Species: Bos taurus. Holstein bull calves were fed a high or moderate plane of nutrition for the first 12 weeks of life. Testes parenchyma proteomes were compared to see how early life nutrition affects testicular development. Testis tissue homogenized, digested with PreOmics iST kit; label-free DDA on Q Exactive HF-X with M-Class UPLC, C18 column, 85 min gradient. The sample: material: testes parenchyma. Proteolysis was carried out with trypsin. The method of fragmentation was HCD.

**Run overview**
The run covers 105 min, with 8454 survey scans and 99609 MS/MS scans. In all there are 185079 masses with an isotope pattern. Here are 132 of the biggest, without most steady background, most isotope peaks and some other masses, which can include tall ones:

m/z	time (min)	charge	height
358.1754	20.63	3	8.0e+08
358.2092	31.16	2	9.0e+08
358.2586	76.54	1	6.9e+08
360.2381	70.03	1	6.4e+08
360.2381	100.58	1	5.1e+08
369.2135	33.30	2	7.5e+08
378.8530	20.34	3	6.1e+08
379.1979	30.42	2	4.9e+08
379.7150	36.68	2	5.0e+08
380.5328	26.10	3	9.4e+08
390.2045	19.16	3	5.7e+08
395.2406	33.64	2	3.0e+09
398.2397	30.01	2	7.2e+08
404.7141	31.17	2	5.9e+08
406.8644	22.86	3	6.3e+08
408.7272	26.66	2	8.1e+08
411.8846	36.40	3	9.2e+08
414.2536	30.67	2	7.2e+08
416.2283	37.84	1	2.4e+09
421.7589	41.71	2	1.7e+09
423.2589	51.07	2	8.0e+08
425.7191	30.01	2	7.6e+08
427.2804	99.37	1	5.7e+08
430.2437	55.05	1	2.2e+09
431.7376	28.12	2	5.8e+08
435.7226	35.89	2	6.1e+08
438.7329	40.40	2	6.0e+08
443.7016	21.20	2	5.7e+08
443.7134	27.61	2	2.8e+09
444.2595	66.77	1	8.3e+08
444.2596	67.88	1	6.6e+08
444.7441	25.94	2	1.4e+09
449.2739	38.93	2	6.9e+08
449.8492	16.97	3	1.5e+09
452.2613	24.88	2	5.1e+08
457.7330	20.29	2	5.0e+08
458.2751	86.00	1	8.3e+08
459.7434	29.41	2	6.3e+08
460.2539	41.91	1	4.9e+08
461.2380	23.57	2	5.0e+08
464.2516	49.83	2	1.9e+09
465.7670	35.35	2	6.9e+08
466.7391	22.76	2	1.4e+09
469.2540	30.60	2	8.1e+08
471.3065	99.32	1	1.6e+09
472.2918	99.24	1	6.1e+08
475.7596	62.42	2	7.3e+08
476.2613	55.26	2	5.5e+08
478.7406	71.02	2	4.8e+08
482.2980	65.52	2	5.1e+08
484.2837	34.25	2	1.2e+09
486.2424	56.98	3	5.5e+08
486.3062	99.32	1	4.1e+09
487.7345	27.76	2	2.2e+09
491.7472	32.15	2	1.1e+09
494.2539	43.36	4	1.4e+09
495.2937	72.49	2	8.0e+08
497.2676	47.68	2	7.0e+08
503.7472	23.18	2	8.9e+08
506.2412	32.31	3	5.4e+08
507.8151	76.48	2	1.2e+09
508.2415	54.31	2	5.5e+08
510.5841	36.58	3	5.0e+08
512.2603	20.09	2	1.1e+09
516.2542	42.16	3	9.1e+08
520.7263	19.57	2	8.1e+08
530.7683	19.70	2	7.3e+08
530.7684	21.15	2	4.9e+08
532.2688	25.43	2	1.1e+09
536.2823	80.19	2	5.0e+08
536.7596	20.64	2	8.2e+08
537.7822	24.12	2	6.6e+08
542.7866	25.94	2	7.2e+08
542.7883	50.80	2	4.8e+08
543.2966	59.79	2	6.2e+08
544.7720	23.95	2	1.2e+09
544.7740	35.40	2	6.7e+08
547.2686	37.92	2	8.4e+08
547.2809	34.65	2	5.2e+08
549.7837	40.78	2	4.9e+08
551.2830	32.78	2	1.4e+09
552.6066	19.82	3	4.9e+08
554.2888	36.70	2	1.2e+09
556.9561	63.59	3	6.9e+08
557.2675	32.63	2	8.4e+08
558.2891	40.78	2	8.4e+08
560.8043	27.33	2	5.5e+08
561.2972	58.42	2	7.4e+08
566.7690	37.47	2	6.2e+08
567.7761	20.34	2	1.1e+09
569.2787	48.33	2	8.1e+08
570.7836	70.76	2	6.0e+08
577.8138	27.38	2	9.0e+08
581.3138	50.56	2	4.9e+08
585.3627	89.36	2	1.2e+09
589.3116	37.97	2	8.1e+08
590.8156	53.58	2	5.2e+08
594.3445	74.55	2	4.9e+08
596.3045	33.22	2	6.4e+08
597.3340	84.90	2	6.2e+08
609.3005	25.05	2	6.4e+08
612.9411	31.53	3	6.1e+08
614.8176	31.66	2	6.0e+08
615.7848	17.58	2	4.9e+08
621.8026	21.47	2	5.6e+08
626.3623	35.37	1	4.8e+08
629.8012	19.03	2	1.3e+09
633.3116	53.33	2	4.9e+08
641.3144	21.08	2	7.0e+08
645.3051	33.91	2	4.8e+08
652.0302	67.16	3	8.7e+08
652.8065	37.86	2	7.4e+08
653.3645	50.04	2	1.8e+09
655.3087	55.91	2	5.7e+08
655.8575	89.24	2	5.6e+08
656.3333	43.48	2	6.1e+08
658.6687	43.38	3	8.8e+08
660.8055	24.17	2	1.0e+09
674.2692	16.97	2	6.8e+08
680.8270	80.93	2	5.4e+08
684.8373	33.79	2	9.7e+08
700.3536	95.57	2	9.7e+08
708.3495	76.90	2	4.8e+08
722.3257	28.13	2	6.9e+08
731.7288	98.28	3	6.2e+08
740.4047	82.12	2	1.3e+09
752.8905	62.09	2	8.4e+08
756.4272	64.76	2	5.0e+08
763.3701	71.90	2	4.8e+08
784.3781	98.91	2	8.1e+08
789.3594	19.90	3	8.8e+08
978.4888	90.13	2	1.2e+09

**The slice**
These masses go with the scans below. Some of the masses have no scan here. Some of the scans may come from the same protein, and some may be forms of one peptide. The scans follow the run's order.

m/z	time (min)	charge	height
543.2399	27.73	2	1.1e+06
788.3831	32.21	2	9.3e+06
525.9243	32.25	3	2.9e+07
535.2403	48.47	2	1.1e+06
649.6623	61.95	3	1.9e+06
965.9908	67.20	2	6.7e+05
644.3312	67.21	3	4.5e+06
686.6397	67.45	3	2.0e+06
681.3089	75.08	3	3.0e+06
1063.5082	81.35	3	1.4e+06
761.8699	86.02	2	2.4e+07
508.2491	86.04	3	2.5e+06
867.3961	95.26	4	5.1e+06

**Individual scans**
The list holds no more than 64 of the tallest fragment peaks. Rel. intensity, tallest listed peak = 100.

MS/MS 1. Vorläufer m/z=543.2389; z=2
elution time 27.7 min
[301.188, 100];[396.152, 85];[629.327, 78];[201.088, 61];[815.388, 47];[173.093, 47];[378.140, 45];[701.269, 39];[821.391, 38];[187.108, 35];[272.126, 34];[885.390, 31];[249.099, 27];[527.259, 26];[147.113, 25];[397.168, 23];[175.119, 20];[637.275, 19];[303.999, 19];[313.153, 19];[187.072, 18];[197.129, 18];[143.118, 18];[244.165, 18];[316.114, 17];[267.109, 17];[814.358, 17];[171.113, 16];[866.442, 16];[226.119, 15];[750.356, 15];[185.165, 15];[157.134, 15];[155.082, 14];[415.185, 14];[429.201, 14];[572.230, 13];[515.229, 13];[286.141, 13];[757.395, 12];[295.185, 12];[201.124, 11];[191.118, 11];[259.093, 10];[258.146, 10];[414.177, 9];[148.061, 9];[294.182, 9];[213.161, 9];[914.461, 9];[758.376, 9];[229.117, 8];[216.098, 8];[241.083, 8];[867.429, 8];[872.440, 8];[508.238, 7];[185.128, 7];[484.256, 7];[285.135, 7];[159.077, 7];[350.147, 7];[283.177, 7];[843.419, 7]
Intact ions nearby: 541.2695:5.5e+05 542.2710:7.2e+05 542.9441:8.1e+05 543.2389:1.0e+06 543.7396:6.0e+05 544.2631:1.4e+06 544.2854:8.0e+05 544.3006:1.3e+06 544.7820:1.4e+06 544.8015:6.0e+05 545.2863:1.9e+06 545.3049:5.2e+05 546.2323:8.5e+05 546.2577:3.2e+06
Interpreted peaks: 147.113 y1; 572.230 y4; 701.269 y5; 814.358 y6; 885.390 y7; 201.088 b2; 272.126 b3; 637.275 y5-CH4SO; 750.356 y6-CH4SO; 821.391 y7-CH4SO; 173.093 a2
Proposed peptide: AEALEMM[Oxidation]M[Oxidation]K - less likely, 35%; or AEALEM[Oxidation]M[Oxidation]MK - less likely, 30%; or AEALEM[Oxidation]MM[Oxidation]K - less likely, 30%
Same sequence; the site is what is uncertain.
Source protein: Microtubule-associated protein 4 (MAP4, P36225)

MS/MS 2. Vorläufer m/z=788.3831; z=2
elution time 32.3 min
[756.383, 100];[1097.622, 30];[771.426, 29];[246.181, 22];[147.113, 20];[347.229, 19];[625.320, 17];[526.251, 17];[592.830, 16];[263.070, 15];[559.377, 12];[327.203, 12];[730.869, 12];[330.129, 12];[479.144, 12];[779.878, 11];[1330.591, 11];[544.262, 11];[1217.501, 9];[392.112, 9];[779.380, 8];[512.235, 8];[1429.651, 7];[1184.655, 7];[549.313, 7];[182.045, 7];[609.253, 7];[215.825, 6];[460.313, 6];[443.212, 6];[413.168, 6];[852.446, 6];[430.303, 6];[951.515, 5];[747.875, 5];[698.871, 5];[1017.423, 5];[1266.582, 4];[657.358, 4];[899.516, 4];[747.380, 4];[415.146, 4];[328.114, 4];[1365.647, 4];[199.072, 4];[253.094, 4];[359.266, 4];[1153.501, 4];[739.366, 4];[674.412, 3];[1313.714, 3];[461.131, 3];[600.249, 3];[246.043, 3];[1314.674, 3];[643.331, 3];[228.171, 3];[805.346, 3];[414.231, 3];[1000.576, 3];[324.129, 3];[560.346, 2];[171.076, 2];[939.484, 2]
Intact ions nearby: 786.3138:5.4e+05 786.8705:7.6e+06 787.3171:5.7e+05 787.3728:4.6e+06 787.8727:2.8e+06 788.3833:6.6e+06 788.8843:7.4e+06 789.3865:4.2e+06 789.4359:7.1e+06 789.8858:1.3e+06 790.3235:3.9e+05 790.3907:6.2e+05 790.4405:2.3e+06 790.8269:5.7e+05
Interpreted peaks: 147.113 y1; 246.181 y2; 359.266 y3; 430.303 y4; 771.426 y7; 899.516 y8; 1000.576 y9; 1097.622 y10; 549.313 y10++; 1184.655 y11; 592.830 y11++; 657.358 y12++; 730.869 y13++; 263.070 b2; 392.112 b3; 479.144 b4; 805.346 b7; 1017.423 b9; 1217.501 b11; 609.253 b11++; 1330.591 b12; 1429.651 b13; 228.171 y2-H2O; 698.871 y13-CH4SO++; 199.072 b2-CH4SO; 328.114 b3-CH4SO; 415.146 b4-CH4SO; 461.131 b4-H2O; 1153.501 b11-CH4SO; 600.249 b11-H2O++; 1266.582 b12-CH4SO; 1365.647 b13-CH4SO; 756.383 p-CH4SO++; 779.380 p-H2O++; 327.203 internal PTK; 413.168 internal PDEA; 526.251 internal PDEAL; 625.320 internal PDEALV; 779.878 p-H2O++ M+1
Proposed peptide: DM[Oxidation]ESPTKPDEALVK - almost certain, 99%
Source protein: Microtubule-associated protein 4 (MAP4, P36225)

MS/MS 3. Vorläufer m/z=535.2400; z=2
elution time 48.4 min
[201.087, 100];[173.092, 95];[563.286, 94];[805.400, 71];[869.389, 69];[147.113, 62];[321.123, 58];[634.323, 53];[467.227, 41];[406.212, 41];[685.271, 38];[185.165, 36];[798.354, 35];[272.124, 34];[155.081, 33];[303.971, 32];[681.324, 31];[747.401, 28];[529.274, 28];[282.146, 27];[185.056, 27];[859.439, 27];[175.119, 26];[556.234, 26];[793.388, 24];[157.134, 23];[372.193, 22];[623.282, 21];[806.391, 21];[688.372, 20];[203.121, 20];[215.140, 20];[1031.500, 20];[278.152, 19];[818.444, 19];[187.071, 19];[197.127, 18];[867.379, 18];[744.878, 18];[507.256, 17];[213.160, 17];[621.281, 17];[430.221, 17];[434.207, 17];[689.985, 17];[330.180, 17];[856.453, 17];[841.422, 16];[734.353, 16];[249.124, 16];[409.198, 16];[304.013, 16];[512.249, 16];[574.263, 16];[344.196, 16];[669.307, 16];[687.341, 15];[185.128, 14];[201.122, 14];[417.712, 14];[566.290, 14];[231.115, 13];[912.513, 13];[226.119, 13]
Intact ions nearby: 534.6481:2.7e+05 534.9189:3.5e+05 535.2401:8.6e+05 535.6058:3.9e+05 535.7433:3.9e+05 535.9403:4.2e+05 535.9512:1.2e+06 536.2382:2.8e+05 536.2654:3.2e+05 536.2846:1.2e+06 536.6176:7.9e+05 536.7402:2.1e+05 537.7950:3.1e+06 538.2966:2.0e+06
Interpreted peaks: 147.113 y1; 278.152 y2; 409.198 y3; 556.234 y4; 685.271 y5; 798.354 y6; 869.389 y7; 201.087 b2; 272.124 b3; 734.353 y6-CH4SO; 173.092 a2
Proposed peptide: AEALEM[Oxidation]MMK - highly likely, 85%; or AEALEMM[Oxidation]MK - less likely, 15%
Same sequence; the site is what is uncertain.
Source protein: Microtubule-associated protein 4 (MAP4, P36225)

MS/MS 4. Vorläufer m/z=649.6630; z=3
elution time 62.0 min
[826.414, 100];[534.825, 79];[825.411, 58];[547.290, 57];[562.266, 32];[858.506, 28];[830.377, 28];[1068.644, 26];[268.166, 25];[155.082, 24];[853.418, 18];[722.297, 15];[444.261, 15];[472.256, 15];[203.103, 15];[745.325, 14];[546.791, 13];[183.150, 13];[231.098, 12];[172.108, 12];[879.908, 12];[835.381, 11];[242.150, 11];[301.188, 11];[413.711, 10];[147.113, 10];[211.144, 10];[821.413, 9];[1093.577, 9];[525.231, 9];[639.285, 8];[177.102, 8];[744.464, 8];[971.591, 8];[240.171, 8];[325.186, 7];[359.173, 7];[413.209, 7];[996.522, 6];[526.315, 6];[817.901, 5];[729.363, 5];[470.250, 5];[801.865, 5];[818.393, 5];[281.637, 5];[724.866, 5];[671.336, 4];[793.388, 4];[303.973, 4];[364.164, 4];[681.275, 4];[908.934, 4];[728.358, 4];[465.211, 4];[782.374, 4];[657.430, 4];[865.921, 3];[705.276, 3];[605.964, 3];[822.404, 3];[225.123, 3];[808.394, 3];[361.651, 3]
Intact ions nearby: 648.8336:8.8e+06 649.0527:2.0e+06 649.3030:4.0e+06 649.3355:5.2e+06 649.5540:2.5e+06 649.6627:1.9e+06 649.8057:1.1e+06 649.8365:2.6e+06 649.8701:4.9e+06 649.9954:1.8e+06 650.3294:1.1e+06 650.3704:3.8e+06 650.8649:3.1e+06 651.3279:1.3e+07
Interpreted peaks: 147.113 y1; 724.866 y13++; 782.374 y14++; 817.901 y15++; 853.418 y16++; 242.150 b2; 821.413 y16-CH4SO++; 908.934 y17-NH3++; 225.123 b2-NH3
Proposed peptide: LQAADMAPSREAEM[Oxidation]VLAK - about even, 50%; or LQAADM[Oxidation]APSREAEMVLAK - about even, 40%
Same sequence; the site is what is uncertain.
Source protein: Microtubule-associated protein 4 (MAP4, P36225)
Another precursor seems to contribute: GFPGLPGPSGEPGK, 2+, precursor 648.83. Ions: 301.188 y3; 359.173 b4; 472.256 b5; 671.336 y7; 728.358 y8; 825.411 y9

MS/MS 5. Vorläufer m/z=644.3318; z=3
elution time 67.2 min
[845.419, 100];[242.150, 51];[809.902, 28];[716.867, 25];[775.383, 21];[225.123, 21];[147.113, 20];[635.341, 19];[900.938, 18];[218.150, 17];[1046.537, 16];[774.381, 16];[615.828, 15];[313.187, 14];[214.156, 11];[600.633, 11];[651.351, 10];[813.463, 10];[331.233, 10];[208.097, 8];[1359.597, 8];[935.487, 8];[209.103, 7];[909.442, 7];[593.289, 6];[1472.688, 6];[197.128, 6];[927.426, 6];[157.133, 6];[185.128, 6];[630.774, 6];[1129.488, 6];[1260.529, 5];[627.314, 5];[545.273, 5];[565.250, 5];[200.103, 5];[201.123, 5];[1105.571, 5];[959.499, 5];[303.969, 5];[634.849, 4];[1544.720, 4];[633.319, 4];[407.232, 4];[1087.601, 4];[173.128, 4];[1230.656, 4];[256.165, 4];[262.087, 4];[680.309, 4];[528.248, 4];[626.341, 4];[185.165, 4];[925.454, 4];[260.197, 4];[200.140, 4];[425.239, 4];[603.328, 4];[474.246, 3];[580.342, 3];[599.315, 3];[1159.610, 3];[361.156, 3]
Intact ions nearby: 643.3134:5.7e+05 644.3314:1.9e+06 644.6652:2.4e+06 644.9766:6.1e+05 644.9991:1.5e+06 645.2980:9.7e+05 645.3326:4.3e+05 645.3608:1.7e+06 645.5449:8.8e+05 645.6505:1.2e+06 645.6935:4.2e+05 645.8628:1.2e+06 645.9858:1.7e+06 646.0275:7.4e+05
Interpreted peaks: 147.113 y1; 218.150 y2; 331.233 y3; 1230.656 y11; 615.828 y11++; 651.351 y12++; 716.867 y13++; 774.381 y14++; 809.902 y15++; 845.419 y16++; 909.442 y17++; 242.150 b2; 313.187 b3; 200.140 y2-H2O; 201.123 y2-NH3; 900.938 y17-NH3++; 225.123 b2-NH3; 214.156 a2; 157.133 internal LA-CO; 185.128 internal LA; 200.103 internal QA
Proposed peptide: LQAADMAPSREAEMVLAK - almost certain, 99%
Source protein: Microtubule-associated protein 4 (MAP4, P36225)

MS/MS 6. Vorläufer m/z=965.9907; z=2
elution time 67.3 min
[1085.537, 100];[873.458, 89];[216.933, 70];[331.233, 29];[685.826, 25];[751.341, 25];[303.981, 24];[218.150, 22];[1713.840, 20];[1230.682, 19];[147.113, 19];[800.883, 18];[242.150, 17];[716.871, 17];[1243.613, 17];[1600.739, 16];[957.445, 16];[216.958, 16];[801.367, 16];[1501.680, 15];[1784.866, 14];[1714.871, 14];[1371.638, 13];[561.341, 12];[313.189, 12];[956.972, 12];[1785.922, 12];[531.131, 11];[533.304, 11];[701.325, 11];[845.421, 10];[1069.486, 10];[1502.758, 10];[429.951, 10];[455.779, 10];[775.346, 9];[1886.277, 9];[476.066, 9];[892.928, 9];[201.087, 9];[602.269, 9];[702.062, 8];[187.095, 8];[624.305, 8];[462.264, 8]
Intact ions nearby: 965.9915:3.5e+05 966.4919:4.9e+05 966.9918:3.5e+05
Same neutral mass as scan 5, in a different charge state and at about the same time. The peaks in common include that scan's b2, b3, y1, y2, y3, y13++ and y16++.
Interpreted peaks: 147.113 y1; 218.150 y2; 331.233 y3; 561.341 y5; 716.871 y13++; 845.421 y16++; 242.150 b2; 313.189 b3; 701.325 b7; 685.826 b13++; 1501.680 b14; 751.341 b14++; 1600.739 b15; 800.883 b15++; 1713.840 b16; 1784.866 b17; 892.928 b17++; 956.972 p-H2O++
Proposed peptide: LQAADMAPSREAEMVLAK - almost certain, 99%
Source protein: Microtubule-associated protein 4 (MAP4, P36225)

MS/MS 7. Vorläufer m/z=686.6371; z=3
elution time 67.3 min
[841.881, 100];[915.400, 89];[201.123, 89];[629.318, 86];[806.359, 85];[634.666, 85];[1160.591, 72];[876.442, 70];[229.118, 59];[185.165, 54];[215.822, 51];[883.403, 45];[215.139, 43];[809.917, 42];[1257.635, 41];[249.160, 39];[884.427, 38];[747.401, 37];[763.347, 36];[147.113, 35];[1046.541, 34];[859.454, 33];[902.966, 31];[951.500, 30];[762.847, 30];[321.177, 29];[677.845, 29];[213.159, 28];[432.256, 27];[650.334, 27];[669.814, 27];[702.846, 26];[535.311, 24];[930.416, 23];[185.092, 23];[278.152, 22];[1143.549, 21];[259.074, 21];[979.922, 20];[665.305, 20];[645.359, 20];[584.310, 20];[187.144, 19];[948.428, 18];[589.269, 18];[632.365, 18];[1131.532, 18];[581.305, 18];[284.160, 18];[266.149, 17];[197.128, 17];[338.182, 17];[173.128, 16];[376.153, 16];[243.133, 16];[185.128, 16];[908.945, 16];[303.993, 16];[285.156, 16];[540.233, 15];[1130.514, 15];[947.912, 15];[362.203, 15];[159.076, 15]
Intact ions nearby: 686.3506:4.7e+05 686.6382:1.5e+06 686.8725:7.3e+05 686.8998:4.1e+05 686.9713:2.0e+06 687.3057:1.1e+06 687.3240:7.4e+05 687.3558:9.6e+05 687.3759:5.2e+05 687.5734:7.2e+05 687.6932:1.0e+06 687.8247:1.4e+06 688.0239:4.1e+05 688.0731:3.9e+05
Interpreted peaks: 147.113 y1; 278.152 y2; 540.233 y4; 669.814 y11++; 762.847 y13++; 806.359 y14++; 841.881 y15++; 915.400 y16++; 979.922 y17++; 229.118 b2; 376.153 b3; 883.403 y16-CH4SO++; 201.123 a2; 665.305 p-CH4SO+++; 763.347 y13++ M+1
Proposed peptide: VEM[Oxidation]ASGEERAEALEMMMK - almost certain, 99%
Source protein: Microtubule-associated protein 4 (MAP4, P36225)
Another precursor seems to contribute: LVNGLEDSIGLSR, 2+, precursor 686.87. Ions: 213.159 b2; 432.256 y4; 747.401 y7; 876.442 y8; 1046.541 y10; 1160.591 y11

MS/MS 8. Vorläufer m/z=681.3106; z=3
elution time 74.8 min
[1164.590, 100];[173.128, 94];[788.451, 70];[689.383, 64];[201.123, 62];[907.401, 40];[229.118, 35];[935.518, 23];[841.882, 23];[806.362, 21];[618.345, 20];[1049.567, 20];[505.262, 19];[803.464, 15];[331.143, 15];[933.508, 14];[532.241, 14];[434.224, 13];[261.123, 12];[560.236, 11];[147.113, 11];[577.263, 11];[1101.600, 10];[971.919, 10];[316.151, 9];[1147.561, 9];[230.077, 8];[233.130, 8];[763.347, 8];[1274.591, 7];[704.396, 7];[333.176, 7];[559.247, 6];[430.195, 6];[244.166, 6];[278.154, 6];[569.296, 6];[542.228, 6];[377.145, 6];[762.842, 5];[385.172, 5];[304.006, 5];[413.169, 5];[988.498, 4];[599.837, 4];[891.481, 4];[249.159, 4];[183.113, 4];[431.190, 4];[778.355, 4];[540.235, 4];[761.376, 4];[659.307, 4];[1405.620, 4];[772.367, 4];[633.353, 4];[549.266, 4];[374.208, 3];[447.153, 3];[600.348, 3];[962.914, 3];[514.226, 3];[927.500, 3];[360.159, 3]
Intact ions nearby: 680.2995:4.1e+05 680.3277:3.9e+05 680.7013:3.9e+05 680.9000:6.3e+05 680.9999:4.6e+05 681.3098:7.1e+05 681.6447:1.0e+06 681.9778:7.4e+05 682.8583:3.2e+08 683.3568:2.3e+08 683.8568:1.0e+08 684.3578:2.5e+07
Compared with scan 7, the neutral mass is about 15.98 Da lighter. Recurring here: scan 7's b2, y1, y2, y4, y13++, y14++ and y15++. Moved by the same mass, divided by the ion's charge: that scan's y16++ to 907.401, y17++ to 971.919.
Interpreted peaks: 147.113 y1; 278.154 y2; 540.235 y4; 762.842 y13++; 806.362 y14++; 841.882 y15++; 907.401 y16++; 971.919 y17++; 229.118 b2; 360.159 b3; 431.190 b4; 261.123 y2-NH3; 962.914 y17-H2O++; 201.123 a2; 763.347 y13++ M+1
Proposed peptide: VEMASGEERAEALEMMMK - highly likely, 90%
Source protein: Microtubule-associated protein 4 (MAP4, P36225)

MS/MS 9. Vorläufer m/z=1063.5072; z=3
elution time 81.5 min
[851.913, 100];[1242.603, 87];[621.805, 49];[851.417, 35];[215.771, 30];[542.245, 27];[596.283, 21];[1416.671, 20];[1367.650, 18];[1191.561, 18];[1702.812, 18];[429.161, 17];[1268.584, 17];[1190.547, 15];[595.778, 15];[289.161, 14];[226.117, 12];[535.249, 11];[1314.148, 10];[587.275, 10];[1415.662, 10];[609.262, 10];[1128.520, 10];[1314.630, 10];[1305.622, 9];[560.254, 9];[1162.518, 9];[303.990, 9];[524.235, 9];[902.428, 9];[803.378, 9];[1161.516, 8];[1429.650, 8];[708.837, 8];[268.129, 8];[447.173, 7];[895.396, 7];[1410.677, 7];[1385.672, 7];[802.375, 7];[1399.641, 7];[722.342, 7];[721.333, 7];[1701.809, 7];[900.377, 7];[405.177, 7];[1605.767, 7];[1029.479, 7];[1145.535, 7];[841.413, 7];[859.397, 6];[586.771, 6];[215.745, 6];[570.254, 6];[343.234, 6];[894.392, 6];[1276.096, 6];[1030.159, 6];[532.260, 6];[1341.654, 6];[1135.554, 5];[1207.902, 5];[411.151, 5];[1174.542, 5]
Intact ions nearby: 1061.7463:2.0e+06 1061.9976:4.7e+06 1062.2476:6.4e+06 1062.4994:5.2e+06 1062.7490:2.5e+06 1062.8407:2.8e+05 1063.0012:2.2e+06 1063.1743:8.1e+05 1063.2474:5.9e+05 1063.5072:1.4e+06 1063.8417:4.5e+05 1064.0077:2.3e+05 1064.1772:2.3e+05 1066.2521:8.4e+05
Interpreted peaks: 343.234 y3; 1145.535 y10; 1242.603 y11; 621.805 y11++; 1341.654 y12; 1314.148 y25++; 447.173 b4; 560.254 b5; 1128.520 y10-NH3; 841.413 y16-H2O++; 1305.622 y25-NH3++; 429.161 b4-H2O; 542.245 b5-H2O; 532.260 a5
Proposed peptide: ETESIPPVTM[Oxidation]DLASAEGTVPPTDQEMTPVK at M+2 - less likely, 25%; or ETESIP[Oxidation]PVTMDLASAEGTVPPTDQEMTPVK at M+2 - less likely, 15%; or ETESIPP[Oxidation]VTMDLASAEGTVPPTDQEMTPVK at M+2 - less likely, 15%; or something unlisted - about even, 45%
Same sequence; the site is what is uncertain.
Source protein: Microtubule-associated protein 4 (MAP4, P36225), if the peptide is right

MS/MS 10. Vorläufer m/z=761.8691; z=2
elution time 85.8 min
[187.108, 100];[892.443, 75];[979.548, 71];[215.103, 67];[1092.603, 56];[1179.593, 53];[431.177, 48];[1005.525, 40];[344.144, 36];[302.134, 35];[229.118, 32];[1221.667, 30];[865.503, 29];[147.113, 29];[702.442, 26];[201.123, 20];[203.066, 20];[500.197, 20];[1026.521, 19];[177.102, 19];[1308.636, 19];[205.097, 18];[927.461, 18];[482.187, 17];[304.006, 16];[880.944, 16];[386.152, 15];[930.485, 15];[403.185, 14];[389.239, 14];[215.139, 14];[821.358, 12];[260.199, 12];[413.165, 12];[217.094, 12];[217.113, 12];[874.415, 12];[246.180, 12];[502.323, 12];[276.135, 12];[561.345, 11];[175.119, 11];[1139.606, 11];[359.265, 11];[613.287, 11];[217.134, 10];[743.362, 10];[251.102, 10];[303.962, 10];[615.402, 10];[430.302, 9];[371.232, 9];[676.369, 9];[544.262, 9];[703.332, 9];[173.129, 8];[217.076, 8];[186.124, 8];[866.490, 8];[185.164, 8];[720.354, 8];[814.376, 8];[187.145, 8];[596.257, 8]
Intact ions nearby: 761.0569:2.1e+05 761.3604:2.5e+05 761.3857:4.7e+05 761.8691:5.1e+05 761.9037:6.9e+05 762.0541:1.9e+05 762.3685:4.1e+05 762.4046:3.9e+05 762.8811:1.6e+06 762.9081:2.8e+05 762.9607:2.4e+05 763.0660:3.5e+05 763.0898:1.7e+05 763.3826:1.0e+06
Interpreted peaks: 147.113 y1; 246.180 y2; 359.265 y3; 430.302 y4; 561.345 y5; 676.369 y6; 892.443 y8; 1005.525 y9; 1179.593 y11; 1308.636 y12; 215.103 b2; 344.144 b3; 431.177 b4; 413.165 b4-H2O; 500.197 b5-H2O; 613.287 b6-H2O; 187.108 a2; 403.185 a4; 173.129 internal SI-CO; 201.123 internal SI; 229.118 internal VE
Proposed peptide: DVESSIESDMALVK - almost certain, 99%
Source protein: Microtubule-associated protein 4 (MAP4, P36225)
Another precursor seems to contribute: SDVEINYSLIEIK, 2+, precursor 761.90. Ions: 203.066 b2; 260.199 y2; 302.134 b3; 389.239 y3; 502.323 y4; 544.262 b5; 702.442 y6; 865.503 y7; 979.548 y8; 1221.667 y10

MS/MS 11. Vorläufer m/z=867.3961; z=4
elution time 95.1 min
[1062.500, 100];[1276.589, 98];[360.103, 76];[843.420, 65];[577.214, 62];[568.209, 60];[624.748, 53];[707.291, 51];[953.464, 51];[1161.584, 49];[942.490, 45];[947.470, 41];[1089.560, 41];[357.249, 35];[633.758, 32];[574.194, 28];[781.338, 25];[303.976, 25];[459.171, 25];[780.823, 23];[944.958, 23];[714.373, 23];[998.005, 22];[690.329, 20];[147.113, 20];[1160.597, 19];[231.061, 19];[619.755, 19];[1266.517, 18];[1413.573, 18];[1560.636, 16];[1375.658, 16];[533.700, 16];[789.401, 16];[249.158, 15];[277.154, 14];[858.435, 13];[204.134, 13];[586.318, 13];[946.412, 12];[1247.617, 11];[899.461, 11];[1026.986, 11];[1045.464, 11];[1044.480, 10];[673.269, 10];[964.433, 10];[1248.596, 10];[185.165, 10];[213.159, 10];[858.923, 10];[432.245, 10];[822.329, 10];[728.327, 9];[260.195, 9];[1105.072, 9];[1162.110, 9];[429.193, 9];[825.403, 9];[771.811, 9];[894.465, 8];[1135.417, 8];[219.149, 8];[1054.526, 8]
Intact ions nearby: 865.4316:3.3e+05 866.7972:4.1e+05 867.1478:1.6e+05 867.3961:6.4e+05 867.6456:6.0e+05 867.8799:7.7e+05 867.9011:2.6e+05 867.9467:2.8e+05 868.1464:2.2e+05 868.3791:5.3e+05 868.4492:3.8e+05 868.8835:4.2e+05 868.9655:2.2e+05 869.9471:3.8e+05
Interpreted peaks: 147.113 y1; 260.195 y2; 357.249 y3; 586.318 y5; 714.373 y6; 843.420 y7; 942.490 y8; 1089.560 y9; 1160.597 y10; 1247.617 y11; 953.464 y18++; 1026.986 y19++; 822.329 b7; 533.700 b9++; 577.214 b10++; 1266.517 b11; 633.758 b11++; 1413.573 b12; 707.291 b12++; 1560.636 b13; 780.823 b13++; 825.403 y7-H2O; 944.958 y18-NH3++; 1135.417 b10-H2O; 568.209 b10-H2O++; 624.748 b11-H2O++; 771.811 b13-H2O++; 231.061 internal DD
Proposed peptide: M[Oxidation]HHDDGLEDSLFFPSGTTNTSAFVEQNDPLK at M+1 - highly likely, 95%
Source protein: a variant or close relative of Microtubule-associated protein 4 (MAP4, P36225)

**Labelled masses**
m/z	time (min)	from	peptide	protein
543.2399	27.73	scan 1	AEALEMM[Oxidation]M[Oxidation]K (site uncertain)	MAP4
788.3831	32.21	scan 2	DM[Oxidation]ESPTKPDEALVK	MAP4
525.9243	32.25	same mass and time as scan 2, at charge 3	DM[Oxidation]ESPTKPDEALVK	MAP4
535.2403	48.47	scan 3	AEALEM[Oxidation]MMK (site uncertain)	MAP4
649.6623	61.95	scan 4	LQAADMAPSREAEM[Oxidation]VLAK (site uncertain)	MAP4
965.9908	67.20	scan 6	LQAADMAPSREAEMVLAK	MAP4
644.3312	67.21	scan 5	LQAADMAPSREAEMVLAK	MAP4
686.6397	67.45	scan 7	VEM[Oxidation]ASGEERAEALEMMMK	MAP4
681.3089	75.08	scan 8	VEMASGEERAEALEMMMK	MAP4
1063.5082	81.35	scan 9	ETESIPPVTM[Oxidation]DLASAEGTVPPTDQEMTPVK at M+2 (only a guess)	MAP4, if the peptide is right
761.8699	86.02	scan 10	DVESSIESDMALVK	MAP4
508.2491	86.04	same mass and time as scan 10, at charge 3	DVESSIESDMALVK	MAP4
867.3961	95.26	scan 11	M[Oxidation]HHDDGLEDSLFFPSGTTNTSAFVEQNDPLK at M+1	a variant or close relative of MAP4

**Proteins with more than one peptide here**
- Scans 1, 2, 3, 4, 5, 6, 7, 8, 10 and 11: 6 peptides of Microtubule-associated protein 4 (MAP4, P36225) or of its close relatives. Scan 9 may belong here too.